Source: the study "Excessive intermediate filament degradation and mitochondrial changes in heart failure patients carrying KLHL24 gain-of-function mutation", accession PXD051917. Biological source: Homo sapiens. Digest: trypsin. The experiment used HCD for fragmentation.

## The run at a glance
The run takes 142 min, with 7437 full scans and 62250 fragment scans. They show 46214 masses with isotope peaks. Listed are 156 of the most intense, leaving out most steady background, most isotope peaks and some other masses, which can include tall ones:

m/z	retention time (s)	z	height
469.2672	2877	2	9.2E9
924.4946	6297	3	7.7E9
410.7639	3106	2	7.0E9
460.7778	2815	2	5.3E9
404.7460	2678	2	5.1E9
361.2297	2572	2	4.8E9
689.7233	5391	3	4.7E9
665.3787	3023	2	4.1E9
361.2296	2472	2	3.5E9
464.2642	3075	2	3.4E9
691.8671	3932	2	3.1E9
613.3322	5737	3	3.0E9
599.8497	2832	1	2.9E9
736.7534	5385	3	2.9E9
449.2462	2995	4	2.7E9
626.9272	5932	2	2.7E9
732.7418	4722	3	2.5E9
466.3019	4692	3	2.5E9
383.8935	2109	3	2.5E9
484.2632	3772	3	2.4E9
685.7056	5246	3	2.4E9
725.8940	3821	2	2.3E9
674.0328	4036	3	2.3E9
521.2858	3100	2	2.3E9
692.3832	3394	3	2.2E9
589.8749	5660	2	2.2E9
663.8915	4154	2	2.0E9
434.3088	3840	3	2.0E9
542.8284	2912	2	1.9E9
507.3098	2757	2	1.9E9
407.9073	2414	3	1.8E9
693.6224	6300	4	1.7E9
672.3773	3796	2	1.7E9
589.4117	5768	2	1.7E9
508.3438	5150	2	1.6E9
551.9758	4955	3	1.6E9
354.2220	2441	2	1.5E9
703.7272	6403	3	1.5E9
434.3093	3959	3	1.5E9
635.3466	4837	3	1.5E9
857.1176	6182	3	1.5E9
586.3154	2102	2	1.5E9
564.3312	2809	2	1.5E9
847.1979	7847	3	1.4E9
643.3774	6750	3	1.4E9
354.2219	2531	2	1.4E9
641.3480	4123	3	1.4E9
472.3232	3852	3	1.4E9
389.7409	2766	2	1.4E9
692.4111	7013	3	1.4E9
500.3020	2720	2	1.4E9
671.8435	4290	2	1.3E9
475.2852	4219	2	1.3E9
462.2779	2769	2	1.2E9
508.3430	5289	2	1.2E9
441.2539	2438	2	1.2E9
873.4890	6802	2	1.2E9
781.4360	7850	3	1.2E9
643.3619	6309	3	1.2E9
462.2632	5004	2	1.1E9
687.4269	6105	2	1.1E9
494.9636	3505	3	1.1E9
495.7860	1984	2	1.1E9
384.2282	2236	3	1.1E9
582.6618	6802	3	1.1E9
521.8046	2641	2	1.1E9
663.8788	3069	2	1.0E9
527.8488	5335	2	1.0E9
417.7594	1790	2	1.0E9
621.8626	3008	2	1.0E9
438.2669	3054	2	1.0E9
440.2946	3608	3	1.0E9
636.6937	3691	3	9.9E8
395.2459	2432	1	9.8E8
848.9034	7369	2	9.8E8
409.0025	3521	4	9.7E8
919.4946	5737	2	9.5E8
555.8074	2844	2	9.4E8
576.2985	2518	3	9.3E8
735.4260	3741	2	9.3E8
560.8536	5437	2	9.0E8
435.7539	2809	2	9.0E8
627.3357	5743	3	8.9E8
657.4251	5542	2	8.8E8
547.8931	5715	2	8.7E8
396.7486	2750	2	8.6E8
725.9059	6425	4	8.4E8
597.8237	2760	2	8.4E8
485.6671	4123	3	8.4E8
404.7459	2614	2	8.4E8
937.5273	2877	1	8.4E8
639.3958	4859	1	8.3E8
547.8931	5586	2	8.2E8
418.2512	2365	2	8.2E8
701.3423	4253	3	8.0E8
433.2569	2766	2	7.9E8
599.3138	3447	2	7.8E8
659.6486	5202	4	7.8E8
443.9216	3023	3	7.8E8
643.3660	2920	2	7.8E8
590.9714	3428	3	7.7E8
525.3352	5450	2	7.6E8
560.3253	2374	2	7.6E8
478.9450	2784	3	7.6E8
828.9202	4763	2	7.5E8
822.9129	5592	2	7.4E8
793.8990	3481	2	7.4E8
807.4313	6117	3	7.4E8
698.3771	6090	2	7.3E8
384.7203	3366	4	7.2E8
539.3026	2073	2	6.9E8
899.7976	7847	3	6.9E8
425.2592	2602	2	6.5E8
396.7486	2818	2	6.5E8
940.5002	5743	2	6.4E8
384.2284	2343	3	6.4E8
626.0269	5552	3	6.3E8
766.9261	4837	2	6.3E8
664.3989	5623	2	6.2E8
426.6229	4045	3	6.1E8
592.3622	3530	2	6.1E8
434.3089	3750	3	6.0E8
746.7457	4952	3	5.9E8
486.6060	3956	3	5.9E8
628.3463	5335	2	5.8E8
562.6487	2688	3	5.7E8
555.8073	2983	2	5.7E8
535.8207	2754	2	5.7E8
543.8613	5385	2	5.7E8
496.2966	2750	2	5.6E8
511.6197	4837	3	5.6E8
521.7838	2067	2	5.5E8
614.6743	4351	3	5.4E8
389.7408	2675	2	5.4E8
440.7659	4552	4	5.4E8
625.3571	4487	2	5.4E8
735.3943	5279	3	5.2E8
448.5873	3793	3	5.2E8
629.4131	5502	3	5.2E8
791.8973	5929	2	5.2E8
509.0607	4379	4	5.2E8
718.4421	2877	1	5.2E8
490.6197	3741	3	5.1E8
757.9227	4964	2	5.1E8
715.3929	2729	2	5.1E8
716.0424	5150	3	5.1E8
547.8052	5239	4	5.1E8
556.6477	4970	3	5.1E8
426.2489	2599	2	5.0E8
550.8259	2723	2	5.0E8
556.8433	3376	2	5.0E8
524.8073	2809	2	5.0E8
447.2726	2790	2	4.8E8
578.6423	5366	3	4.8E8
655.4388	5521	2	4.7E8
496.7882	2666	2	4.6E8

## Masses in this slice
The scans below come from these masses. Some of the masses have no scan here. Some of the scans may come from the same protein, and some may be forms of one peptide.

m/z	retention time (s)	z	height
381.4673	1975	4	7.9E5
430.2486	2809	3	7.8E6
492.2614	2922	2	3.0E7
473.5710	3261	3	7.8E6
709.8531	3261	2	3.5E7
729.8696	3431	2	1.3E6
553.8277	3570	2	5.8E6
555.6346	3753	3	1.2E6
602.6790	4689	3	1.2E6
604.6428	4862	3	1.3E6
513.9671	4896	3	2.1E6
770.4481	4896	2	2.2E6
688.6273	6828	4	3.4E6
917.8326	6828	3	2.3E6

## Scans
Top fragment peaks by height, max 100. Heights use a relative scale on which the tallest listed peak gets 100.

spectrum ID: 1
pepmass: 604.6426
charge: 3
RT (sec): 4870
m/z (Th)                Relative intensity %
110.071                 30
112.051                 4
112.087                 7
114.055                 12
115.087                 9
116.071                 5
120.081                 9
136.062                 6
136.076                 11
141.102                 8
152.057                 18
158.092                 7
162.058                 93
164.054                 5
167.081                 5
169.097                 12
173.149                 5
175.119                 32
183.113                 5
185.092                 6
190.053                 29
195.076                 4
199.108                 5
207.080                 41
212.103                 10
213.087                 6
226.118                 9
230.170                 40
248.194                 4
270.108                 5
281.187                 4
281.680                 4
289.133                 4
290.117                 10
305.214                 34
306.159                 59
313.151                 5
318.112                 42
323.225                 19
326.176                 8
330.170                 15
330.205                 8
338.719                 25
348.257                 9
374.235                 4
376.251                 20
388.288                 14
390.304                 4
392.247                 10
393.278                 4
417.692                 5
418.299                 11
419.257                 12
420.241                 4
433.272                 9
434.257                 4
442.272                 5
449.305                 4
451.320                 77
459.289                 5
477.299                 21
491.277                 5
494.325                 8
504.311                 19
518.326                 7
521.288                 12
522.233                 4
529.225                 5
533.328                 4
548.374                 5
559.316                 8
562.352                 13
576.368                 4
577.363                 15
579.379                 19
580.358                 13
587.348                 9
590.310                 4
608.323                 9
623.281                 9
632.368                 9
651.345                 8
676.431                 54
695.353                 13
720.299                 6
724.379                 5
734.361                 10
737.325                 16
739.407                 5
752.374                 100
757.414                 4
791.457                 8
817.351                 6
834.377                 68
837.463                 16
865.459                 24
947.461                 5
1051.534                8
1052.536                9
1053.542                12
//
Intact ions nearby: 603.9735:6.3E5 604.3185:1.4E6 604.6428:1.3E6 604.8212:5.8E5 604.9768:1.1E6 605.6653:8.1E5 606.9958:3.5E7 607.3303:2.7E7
Peak labels:
175.119,y1 +R
306.159,y2 +M
522.233,y4 +TD
623.281,y5 +T
737.325,y6 +N
834.377,y7 +P
417.692,y7²⁺
947.461,y8 +L
392.247,b1 +[TMTpro]-S
521.288,b2 +E
608.323,b3 +S
695.353,b4 +S
752.374,b5 +G
865.459,b6 +I
158.092,y1-NH3
289.133,y2-NH3
720.299,y6-NH3
817.351,y7-NH3
590.310,b3-H2O
734.361,b5-H2O
724.379,a5
837.463,a6
313.151,internal PNT
529.225,internal PNTTD
112.087,Imm-R-NH3
305.214,tag ion
Candidate: [TMTpro]-SESSGILPNTTDMR
Conf.: 99%

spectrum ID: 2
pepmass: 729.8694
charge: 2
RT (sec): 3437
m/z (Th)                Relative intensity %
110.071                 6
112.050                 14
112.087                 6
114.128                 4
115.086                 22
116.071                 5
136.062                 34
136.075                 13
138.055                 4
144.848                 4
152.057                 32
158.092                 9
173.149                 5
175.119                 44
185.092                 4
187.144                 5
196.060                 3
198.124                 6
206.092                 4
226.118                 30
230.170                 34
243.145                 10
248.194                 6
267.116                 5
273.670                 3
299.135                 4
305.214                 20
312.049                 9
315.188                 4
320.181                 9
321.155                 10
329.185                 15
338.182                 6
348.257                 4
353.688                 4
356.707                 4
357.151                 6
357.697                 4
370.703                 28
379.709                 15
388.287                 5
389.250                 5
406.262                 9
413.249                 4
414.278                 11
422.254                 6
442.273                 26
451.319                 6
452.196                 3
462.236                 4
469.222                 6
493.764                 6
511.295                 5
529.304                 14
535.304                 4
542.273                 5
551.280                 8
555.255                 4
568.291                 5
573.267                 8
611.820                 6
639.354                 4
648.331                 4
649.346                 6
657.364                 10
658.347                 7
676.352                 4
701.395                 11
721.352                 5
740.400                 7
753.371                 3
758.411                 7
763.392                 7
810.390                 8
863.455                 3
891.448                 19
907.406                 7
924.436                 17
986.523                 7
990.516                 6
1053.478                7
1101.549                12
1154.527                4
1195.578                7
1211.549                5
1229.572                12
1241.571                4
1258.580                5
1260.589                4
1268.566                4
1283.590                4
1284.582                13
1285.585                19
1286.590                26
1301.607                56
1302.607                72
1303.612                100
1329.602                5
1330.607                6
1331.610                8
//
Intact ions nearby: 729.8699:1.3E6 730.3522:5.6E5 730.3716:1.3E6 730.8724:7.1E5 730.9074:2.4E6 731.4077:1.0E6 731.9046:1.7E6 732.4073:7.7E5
Peak labels:
175.119,y1 +R
338.182,y2 +Y
469.222,y3 +M
568.291,y4 +V
753.371,y6 +GQ
810.390,y7 +G
924.436,y8 +N
1053.478,y9 +E
406.262,b1 +[TMTpro]-T
535.304,b2 +E
649.346,b3 +N
763.392,b5 +GG
891.448,b6 +Q
990.516,b7 +V
158.092,y1-NH3
321.155,y2-NH3
452.196,y3-NH3
907.406,y8-NH3
863.455,a6
721.352,prec-NH3²⁺
112.087,Imm-R-NH3
136.075,Imm-Y
305.214,tag ion
Candidate: [TMTpro]-TENGGQVMYR
Conf.: 99%

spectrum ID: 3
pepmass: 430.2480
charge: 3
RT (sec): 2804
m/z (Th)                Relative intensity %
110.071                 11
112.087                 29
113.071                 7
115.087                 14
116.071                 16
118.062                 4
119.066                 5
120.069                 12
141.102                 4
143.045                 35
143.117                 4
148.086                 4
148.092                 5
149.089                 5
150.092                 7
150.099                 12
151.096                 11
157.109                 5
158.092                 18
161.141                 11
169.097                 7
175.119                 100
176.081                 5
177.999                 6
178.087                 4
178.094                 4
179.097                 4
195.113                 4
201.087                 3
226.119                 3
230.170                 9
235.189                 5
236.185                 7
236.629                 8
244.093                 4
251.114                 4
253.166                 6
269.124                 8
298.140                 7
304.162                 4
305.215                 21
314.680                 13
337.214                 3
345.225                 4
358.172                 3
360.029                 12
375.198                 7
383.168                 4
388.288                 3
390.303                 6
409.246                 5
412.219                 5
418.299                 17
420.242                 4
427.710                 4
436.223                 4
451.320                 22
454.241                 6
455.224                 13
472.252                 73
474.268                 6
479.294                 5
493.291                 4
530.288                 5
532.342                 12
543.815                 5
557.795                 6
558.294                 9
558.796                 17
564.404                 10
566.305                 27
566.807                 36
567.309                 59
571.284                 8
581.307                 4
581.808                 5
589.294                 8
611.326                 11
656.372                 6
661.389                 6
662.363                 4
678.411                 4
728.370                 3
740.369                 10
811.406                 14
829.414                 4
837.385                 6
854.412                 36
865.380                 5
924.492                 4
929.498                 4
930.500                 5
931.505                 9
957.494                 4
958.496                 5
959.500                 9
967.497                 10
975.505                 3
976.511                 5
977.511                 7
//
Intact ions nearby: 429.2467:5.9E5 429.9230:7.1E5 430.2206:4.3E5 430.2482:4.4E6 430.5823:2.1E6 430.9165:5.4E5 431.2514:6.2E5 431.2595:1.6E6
Peak labels:
175.119,y1 +R
304.162,y2 +E
375.198,y3 +A
472.252,y4 +P
236.629,y4²⁺
314.680,y5²⁺ +R
436.223,y7²⁺ +NE
418.299,b1 +[TMTpro]-L
532.342,b2 +N
661.389,b3 +E
409.246,b4²⁺ +R
493.291,b6²⁺ +PA
157.109,y1-H2O
158.092,y1-NH3
358.172,y3-NH3
179.097,y3-H2O²⁺
454.241,y4-H2O
455.224,y4-NH3
611.326,y5-NH3
740.369,y6-NH3
854.412,y7-NH3
427.710,y7-NH3²⁺
390.303,a1
298.140,internal PAE
112.087,Imm-R-NH3
305.215,tag ion
Candidate: [TMTpro]-LNERPAER
Conf.: 99%

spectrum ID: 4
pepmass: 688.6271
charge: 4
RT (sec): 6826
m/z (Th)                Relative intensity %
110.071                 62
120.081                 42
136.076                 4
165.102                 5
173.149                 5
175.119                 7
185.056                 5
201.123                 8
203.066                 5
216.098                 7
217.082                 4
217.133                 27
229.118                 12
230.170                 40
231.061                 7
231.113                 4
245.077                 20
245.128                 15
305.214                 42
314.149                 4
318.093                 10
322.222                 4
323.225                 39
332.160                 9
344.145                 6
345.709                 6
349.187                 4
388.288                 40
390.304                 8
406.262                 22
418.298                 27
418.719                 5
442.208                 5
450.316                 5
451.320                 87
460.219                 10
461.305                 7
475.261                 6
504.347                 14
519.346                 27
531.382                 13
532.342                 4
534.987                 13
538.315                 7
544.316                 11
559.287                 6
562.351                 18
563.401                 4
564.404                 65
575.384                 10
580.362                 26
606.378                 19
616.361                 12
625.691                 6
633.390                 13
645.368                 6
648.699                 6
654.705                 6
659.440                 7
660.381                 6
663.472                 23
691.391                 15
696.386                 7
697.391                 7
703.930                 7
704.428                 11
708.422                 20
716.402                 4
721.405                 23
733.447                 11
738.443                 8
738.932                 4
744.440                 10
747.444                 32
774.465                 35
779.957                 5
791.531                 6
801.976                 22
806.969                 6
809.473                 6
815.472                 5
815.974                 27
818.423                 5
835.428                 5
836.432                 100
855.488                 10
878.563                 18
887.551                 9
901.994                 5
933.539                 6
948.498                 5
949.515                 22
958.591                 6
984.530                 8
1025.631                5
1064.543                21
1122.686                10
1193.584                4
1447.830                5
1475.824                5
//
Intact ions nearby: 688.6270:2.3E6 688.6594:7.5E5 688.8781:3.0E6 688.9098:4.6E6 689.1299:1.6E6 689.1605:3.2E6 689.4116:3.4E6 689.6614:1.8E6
Peak labels:
451.320,y1 +K[TMTpro]
580.362,y2 +E
708.422,y3 +Q
855.488,y4 +F
984.530,y5 +E
744.440,y7²⁺ +AK[TMTpro]
779.957,y8²⁺ +A
901.994,y10²⁺ +DE
406.262,b1 +[TMTpro]-T
519.346,b2 +L
606.378,b3 +S
721.405,b4 +D
836.432,b5 +D
949.515,b6 +L
1064.543,b7 +D
1193.584,b8 +E
562.351,y2-H2O
691.391,y3-NH3
345.709,y3-H2O²⁺
818.423,b5-H2O
318.093,internal SDD
344.145,internal DDL
575.384,internal AAK[TMTpro]
633.390,internal AK[TMTpro]E
704.428,internal EAAK[TMTpro]
120.081,Imm-F
305.214,tag ion
Candidate: [TMTpro]-TLSDDLDEAAK[TMTpro]EFQEK[TMTpro]
Conf.: 99%

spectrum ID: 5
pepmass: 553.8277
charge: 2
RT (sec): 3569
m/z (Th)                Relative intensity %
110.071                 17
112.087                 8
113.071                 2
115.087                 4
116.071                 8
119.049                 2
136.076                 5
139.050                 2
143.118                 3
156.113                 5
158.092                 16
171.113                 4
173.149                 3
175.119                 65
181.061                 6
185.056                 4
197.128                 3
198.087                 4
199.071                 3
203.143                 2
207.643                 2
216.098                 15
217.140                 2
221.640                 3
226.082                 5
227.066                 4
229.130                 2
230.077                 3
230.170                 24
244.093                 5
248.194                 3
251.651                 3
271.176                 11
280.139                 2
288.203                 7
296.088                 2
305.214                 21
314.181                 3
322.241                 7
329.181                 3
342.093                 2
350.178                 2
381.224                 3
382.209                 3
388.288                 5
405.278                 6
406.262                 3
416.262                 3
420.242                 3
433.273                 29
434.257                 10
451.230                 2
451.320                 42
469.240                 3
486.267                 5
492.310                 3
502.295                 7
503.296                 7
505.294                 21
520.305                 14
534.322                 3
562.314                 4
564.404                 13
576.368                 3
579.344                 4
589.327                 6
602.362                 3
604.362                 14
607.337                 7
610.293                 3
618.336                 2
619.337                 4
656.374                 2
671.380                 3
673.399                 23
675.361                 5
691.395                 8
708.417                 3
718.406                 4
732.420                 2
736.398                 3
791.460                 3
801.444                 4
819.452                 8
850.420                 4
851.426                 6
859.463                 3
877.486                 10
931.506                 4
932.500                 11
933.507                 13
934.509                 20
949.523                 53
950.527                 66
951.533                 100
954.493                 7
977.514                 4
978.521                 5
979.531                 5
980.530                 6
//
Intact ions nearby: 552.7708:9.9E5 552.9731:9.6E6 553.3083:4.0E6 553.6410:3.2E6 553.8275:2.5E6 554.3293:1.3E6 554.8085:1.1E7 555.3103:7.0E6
Peak labels:
175.119,y1 +R
288.203,y2 +L
416.262,y3 +Q
503.296,y4 +S
602.362,y5 +V
673.399,y6 +A
434.257,b1 +[TMTpro]-E
505.294,b2 +A
604.362,b3 +V
691.395,b4 +S
819.452,b5 +Q
158.092,y1-NH3
271.176,y2-NH3
486.267,y4-NH3
656.374,y6-NH3
801.444,b5-H2O
406.262,a1
576.368,a3
791.460,a5
329.181,internal SQL
112.087,Imm-R-NH3
305.214,tag ion
Candidate: [TMTpro]-EAVSQLR
Conf.: 99%

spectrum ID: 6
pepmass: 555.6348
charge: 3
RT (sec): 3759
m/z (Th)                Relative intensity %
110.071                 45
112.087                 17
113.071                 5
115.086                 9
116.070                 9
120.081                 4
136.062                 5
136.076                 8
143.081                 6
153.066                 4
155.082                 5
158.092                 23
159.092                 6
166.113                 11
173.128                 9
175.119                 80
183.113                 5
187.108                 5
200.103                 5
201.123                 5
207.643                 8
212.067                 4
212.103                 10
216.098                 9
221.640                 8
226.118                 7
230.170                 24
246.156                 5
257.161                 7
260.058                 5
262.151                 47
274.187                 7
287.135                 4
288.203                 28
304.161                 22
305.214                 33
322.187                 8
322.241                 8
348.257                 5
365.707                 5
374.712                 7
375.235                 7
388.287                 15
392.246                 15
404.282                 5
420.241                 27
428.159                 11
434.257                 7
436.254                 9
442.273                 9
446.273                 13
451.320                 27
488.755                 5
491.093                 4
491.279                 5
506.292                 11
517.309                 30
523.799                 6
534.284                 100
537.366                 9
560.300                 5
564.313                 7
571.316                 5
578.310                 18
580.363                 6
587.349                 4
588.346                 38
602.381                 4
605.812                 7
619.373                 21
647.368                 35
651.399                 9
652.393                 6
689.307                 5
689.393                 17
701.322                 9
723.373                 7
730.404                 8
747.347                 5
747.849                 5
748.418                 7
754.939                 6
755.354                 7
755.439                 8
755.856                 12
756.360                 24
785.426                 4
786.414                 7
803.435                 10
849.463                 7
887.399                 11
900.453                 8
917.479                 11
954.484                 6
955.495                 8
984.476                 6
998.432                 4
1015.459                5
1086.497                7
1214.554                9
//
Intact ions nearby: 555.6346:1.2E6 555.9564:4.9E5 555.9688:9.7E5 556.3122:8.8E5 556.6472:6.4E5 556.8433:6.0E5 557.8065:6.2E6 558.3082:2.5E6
Peak labels:
175.119,y1 +R
274.187,y2 +V
375.235,y3 +T
446.273,y4 +A
517.309,y5 +A
588.346,y6 +A
689.393,y7 +T
803.435,y8 +N
917.479,y9 +N
420.241,b1 +[TMTpro]-D
534.284,b2 +N
647.368,b3 +I
748.418,b4 +T
158.092,y1-NH3
257.161,y2-NH3
571.316,y6-NH3
785.426,y8-H2O
786.414,y8-NH3
900.453,y9-NH3
730.404,b4-H2O
392.246,a1
506.292,a2
619.373,a3
287.135,internal NTA
112.087,Imm-R-NH3
305.214,tag ion
Candidate: [TMTpro]-DNITNNTAAATVR
Conf.: 99%

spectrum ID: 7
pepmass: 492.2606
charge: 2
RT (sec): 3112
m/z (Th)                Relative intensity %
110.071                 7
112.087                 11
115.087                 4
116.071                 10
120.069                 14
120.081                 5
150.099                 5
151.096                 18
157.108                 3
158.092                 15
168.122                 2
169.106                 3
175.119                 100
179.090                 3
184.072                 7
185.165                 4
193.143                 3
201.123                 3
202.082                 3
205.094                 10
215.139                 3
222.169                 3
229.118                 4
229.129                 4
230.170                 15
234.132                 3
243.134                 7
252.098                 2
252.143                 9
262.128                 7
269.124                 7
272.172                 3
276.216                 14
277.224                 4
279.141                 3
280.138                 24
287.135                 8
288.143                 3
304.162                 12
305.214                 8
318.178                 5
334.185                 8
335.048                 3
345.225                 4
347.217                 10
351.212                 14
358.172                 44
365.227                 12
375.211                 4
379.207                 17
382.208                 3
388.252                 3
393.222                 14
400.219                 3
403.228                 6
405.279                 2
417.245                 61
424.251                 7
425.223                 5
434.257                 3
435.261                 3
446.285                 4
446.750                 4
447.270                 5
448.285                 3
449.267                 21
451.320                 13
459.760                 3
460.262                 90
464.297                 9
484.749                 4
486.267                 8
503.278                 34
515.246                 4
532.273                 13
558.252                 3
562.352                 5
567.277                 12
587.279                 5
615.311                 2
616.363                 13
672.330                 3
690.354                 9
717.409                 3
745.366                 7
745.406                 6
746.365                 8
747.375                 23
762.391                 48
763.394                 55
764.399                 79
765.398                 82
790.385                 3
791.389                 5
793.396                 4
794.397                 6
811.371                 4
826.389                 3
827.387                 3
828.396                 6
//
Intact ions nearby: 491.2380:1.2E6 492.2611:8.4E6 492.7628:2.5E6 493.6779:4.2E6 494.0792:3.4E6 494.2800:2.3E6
Peak labels: none
Candidate: no confident match

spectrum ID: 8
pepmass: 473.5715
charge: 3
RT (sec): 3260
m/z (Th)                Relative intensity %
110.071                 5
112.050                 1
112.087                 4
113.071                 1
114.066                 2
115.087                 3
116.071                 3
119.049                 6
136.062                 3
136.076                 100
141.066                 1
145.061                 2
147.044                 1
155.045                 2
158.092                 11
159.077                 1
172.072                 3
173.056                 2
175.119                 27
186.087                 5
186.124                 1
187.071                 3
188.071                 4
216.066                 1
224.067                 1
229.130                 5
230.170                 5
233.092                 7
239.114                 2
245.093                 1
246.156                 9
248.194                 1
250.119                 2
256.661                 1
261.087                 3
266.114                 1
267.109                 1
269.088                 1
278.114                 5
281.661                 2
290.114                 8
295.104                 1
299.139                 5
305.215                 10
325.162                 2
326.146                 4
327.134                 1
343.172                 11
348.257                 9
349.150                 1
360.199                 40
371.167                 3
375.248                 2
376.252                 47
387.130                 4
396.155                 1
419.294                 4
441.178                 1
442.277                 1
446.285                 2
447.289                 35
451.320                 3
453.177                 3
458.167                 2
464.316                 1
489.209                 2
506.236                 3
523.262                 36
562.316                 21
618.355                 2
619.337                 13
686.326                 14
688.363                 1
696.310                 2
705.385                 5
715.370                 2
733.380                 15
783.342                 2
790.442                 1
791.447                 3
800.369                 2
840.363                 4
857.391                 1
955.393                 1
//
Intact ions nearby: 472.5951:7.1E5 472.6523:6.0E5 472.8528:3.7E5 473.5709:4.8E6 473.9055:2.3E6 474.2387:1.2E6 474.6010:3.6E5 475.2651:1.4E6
Peak labels:
175.119,y1 +R
246.156,y2 +A
360.199,y3 +N
523.262,y4 +Y
686.326,y5 +Y
800.369,y6 +N
857.391,y7 +G
376.252,b1 +[TMTpro]-A
447.289,b2 +A
562.316,b3 +D
619.337,b4 +G
733.380,b5 +N
158.092,y1-NH3
229.130,y2-NH3
343.172,y3-NH3
506.236,y4-NH3
783.342,y6-NH3
840.363,y7-NH3
955.393,y8-NH3
715.370,b5-H2O
348.257,a1
419.294,a2
705.385,a5
145.061,internal DG-CO
159.077,internal AD-CO
172.072,internal GN
173.056,internal DG
186.087,internal NA
187.071,internal AD
250.119,internal NY-CO
278.114,internal NY
299.139,internal YY-CO
327.134,internal YY
349.150,internal YNA
441.178,internal NYY
112.087,Imm-R-NH3
136.076,Imm-Y
305.215,tag ion
Candidate: [TMTpro]-AADGNYYNAR
Conf.: 99%

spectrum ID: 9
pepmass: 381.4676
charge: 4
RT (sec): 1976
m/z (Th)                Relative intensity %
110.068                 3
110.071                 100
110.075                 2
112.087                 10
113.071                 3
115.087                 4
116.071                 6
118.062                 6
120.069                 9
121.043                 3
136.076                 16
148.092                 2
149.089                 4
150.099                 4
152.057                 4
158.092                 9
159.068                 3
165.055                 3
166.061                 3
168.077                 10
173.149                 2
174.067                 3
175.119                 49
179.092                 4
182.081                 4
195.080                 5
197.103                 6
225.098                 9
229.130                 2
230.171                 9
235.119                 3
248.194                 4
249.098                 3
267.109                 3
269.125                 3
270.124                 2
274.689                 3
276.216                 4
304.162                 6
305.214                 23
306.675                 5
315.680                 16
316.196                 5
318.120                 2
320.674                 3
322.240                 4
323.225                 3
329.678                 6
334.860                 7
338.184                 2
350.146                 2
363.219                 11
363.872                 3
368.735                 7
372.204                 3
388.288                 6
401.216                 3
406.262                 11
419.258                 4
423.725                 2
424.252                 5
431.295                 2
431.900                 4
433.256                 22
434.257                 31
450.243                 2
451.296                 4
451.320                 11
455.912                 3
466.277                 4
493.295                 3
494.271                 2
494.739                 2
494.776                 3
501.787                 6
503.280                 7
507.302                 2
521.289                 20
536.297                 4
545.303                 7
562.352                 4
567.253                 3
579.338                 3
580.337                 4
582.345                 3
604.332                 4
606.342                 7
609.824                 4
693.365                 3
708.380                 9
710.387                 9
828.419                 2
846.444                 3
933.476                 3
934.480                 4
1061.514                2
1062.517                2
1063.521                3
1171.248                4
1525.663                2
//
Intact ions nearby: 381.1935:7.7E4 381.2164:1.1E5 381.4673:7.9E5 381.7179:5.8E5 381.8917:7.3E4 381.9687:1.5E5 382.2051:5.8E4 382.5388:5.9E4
Peak labels:
175.119,y1 +R
304.162,y2 +E
368.735,y3²⁺ +K[TMTpro]
433.256,y4²⁺ +E
501.787,y5²⁺ +H
334.860,y5³⁺
545.303,y6²⁺ +S
363.872,y6³⁺
434.257,b1 +[TMTpro]-E
521.289,b2 +S
329.678,b3²⁺ +H
158.092,y1-NH3
424.252,y4-H2O²⁺
536.297,y6-H2O²⁺
503.280,b2-H2O
320.674,b3-H2O²⁺
406.262,a1
493.295,a2
197.103,internal SH-CO
225.098,internal SH
249.098,internal HE-H2O
267.109,internal HE
562.352,internal EK[TMTpro]
110.071,Imm-H
112.087,Imm-R-NH3
305.214,tag ion
Candidate: [TMTpro]-ESHEK[TMTpro]ER
Conf.: 99%

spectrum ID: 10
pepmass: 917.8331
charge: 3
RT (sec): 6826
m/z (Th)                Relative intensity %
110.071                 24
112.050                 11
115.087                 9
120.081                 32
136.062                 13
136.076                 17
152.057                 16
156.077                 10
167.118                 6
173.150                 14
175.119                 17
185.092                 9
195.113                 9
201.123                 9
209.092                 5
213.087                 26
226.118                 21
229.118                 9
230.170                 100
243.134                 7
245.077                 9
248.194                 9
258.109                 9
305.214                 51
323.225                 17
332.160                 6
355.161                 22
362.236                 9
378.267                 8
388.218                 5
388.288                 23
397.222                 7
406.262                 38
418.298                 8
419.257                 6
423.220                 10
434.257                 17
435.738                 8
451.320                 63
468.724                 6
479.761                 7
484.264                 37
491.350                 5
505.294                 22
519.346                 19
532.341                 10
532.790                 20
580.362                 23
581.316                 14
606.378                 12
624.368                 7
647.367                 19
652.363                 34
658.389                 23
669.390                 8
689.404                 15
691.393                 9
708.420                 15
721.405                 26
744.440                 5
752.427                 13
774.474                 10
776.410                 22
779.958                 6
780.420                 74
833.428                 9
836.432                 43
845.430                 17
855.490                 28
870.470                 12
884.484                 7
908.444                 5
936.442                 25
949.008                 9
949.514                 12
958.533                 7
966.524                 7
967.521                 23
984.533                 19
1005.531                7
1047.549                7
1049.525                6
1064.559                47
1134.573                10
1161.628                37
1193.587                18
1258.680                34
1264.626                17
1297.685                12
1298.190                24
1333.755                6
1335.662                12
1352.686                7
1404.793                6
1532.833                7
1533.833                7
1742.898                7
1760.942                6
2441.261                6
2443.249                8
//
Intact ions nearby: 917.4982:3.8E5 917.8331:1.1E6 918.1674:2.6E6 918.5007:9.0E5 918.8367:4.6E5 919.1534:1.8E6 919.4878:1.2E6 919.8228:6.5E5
Same neutral mass as scan 4, in a different charge state and at about the same time. Shared peaks include scan 4's b8, y1, y2, y3, y4, y5, y7²⁺ and y8²⁺.
Peak labels:
451.320,y1 +K[TMTpro]
580.362,y2 +E
708.420,y3 +Q
855.490,y4 +F
984.533,y5 +E
744.440,y7²⁺ +AK[TMTpro]
779.958,y8²⁺ +A
958.533,y11²⁺ +LDE
406.262,b1 +[TMTpro]-T
519.346,b2 +L
606.378,b3 +S
721.405,b4 +D
836.432,b5 +D
949.514,b6 +L
1193.587,b8 +DE
1264.626,b9 +A
1335.662,b10 +A
884.484,b11²⁺ +K[TMTpro]
949.008,b12²⁺ +E
691.393,y3-NH3
966.524,y5-H2O
378.267,a1
491.350,a2
120.081,Imm-F
305.214,tag ion
Candidate: [TMTpro]-TLSDDLDEAAK[TMTpro]EFQEK[TMTpro]
Conf.: 99%

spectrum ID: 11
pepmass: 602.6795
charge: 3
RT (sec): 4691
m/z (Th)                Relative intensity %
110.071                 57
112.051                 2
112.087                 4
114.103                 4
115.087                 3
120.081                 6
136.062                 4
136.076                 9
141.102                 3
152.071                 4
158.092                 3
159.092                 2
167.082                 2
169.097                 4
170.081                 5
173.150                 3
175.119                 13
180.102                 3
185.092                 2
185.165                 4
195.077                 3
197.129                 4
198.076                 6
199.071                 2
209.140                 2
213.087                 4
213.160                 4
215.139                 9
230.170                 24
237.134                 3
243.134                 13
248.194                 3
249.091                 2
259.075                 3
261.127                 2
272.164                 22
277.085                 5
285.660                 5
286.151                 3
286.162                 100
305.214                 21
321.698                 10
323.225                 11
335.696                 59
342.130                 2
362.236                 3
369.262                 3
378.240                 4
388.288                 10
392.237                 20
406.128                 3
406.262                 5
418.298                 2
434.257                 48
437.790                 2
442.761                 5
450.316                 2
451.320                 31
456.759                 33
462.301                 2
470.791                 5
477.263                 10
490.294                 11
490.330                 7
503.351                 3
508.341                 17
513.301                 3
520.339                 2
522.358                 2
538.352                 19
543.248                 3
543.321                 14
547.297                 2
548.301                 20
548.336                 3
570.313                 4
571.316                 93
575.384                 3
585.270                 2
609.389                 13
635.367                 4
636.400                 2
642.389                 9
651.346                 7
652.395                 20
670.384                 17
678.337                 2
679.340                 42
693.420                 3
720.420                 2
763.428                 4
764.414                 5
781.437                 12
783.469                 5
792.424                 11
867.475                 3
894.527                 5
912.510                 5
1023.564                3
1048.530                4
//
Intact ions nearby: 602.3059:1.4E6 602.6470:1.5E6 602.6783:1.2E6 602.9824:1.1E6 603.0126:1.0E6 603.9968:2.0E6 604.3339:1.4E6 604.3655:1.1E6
Peak labels:
451.320,y1 +K[TMTpro]
538.352,y2 +S
652.395,y3 +N
781.437,y4 +E
894.527,y5 +L
1023.564,y6 +E
434.257,b1 +[TMTpro]-E
571.316,b2 +H
286.162,b2²⁺
670.384,b3 +V
335.696,b3²⁺
783.469,b4 +L
392.237,b4²⁺
912.510,b5 +E
456.759,b5²⁺
513.301,b6²⁺ +L
520.339,y2-H2O
635.367,y3-NH3
763.428,y4-H2O
764.414,y4-NH3
406.262,a1
543.321,a2
642.389,a3
185.165,internal VL-CO
209.140,internal HV-CO
213.160,internal VL
215.139,internal LE-CO
237.134,internal HV
243.134,internal LE
110.071,Imm-H
305.214,tag ion
Candidate: [TMTpro]-EHVLELENSK[TMTpro]
Conf.: 99%
Likely co-fragmented peptide: [TMTpro]-GDAMIM[Oxidation]EETGK[TMTpro], charge 3, m/z 602.65; its peaks: b2 477.263, y2 508.341, b3 548.301, y3 609.389, b4 679.340, b5 792.424, y5 867.475

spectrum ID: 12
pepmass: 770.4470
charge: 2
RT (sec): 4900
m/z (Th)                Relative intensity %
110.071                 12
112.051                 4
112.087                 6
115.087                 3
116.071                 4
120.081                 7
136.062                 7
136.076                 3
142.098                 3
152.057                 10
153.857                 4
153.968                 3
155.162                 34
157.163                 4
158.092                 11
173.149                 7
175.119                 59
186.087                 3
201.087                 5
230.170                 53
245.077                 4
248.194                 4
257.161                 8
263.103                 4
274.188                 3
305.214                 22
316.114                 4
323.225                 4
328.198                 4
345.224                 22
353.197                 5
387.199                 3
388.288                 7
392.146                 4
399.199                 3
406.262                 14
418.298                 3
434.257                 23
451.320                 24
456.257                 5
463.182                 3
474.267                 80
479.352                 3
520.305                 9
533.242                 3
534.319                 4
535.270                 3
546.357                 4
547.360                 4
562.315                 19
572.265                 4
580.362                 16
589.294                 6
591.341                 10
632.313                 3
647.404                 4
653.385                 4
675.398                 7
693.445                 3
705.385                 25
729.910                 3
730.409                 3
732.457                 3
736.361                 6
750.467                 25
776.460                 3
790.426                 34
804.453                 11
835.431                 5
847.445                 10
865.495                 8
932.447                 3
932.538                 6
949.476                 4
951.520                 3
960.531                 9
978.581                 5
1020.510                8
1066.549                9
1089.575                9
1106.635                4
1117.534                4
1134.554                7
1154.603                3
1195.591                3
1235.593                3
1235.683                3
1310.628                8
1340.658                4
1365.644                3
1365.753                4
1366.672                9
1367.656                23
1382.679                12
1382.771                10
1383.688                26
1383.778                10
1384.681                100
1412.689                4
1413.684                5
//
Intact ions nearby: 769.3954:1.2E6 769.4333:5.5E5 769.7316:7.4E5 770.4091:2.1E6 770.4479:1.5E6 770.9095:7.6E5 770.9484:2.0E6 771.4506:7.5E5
Peak labels:
451.320,y1 +K[TMTpro]
580.362,y2 +E
693.445,y3 +L
750.467,y4 +G
865.495,y5 +D
978.581,y6 +L
1106.635,y7 +Q
434.257,b1 +[TMTpro]-E
562.315,b2 +Q
675.398,b3 +L
790.426,b4 +D
847.445,b5 +G
960.531,b6 +L
1089.575,b7 +E
732.457,y4-H2O
406.262,a1
534.319,a2
647.404,a3
932.538,a6
305.214,tag ion
Candidate: [TMTpro]-EQLDGLEK[TMTpro]
Conf.: 99%
Likely co-fragmented peptide: [TMTpro]-TNANVFDEAVR, charge 2, m/z 770.41; its peaks: y1 175.119, y2 274.188, y3 345.224, y4 474.267, b2 520.305, y5 589.294, b3 591.341, b4 705.385, y6 736.361, b5 804.453, y7 835.431, y8 949.476, b6 951.520, y9 1020.510, b7 1066.549, y10 1134.554, b8 1195.591

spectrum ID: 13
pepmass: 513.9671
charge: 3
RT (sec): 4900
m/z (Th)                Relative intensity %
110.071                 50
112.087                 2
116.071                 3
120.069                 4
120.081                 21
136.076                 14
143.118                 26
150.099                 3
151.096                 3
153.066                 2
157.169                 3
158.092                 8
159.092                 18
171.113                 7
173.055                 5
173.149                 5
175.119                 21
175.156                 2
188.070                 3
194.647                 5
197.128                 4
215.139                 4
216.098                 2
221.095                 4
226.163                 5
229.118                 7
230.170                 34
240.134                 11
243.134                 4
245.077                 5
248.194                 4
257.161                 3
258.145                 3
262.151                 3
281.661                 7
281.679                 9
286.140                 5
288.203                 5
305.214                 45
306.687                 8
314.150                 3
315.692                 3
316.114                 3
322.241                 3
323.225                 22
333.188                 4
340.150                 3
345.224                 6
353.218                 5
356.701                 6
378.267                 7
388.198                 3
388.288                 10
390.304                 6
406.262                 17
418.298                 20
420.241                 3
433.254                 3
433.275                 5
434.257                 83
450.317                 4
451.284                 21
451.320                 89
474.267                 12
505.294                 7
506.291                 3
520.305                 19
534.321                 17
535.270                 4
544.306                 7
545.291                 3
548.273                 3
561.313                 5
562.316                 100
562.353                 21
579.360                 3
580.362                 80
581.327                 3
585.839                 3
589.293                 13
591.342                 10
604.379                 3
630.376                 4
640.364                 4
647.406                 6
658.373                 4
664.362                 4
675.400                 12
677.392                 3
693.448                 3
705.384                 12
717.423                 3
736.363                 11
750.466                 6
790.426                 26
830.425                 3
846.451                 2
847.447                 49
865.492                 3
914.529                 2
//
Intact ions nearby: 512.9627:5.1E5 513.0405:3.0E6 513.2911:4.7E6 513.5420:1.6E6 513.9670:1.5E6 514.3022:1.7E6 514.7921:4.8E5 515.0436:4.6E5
The same neutral mass as scan 12, at another charge and at about the same time. The peaks in common include scan 12's b3, b4, b5, y1, y2, y3, y4 and y5.
Peak labels:
451.320,y1 +K[TMTpro]
226.163,y1²⁺
580.362,y2 +E
693.448,y3 +L
750.466,y4 +G
865.492,y5 +D
433.254,y5²⁺
434.257,b1 +[TMTpro]-E
562.316,b2 +Q
675.400,b3 +L
790.426,b4 +D
847.447,b5 +G
562.353,y2-H2O
281.679,y2-H2O²⁺
544.306,b2-H2O
545.291,b2-NH3
658.373,b3-NH3
830.425,b5-NH3
406.262,a1
534.321,a2
647.406,a3
143.118,internal GL-CO
171.113,internal GL
173.055,internal DG
215.139,internal LE-CO
229.118,internal LD
243.134,internal LE
286.140,internal LDG
305.214,tag ion
Candidate: [TMTpro]-EQLDGLEK[TMTpro]
Conf.: 99%

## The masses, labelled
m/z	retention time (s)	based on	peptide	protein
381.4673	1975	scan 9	[TMTpro]-ESHEK[TMTpro]ER	CCDC51
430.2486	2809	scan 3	[TMTpro]-LNERPAER	NAT10
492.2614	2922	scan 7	not assigned	-
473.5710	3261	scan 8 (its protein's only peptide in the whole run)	[TMTpro]-AADGNYYNAR	DGLUCY (rests on one peptide)
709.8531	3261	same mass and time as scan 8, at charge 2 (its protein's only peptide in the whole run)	[TMTpro]-AADGNYYNAR	DGLUCY (rests on one peptide)
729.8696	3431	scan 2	[TMTpro]-TENGGQVMYR	USF1
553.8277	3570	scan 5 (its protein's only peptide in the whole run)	[TMTpro]-EAVSQLR	ZNF24 (rests on one peptide)
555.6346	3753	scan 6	[TMTpro]-DNITNNTAAATVR	MON2
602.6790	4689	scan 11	[TMTpro]-EHVLELENSK[TMTpro]	AKAP1
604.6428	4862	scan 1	[TMTpro]-SESSGILPNTTDMR	AKAP1
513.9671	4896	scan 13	[TMTpro]-EQLDGLEK[TMTpro]	CCDC51
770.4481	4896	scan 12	[TMTpro]-EQLDGLEK[TMTpro]	CCDC51
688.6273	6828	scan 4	[TMTpro]-TLSDDLDEAAK[TMTpro]EFQEK[TMTpro]	NAT10
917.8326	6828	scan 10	[TMTpro]-TLSDDLDEAAK[TMTpro]EFQEK[TMTpro]	NAT10

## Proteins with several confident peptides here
- Scans 1 and 11: 2 peptides of A-kinase anchor protein 1, mitochondrial (AKAP1, Q92667). These scans cover residues 105-118 and 223-232 of its 903 residues.
- Scans 3, 4 and 10: 2 peptides of RNA cytidine acetyltransferase (NAT10, Q9H0A0). These scans cover residues 698-705 and 932-947 of its 1025 residues.
- Scans 9, 12 and 13: 2 peptides of Mitochondrial potassium channel (CCDC51, Q96ER9). These scans cover residues 188-194 and 322-329 of its 411 residues.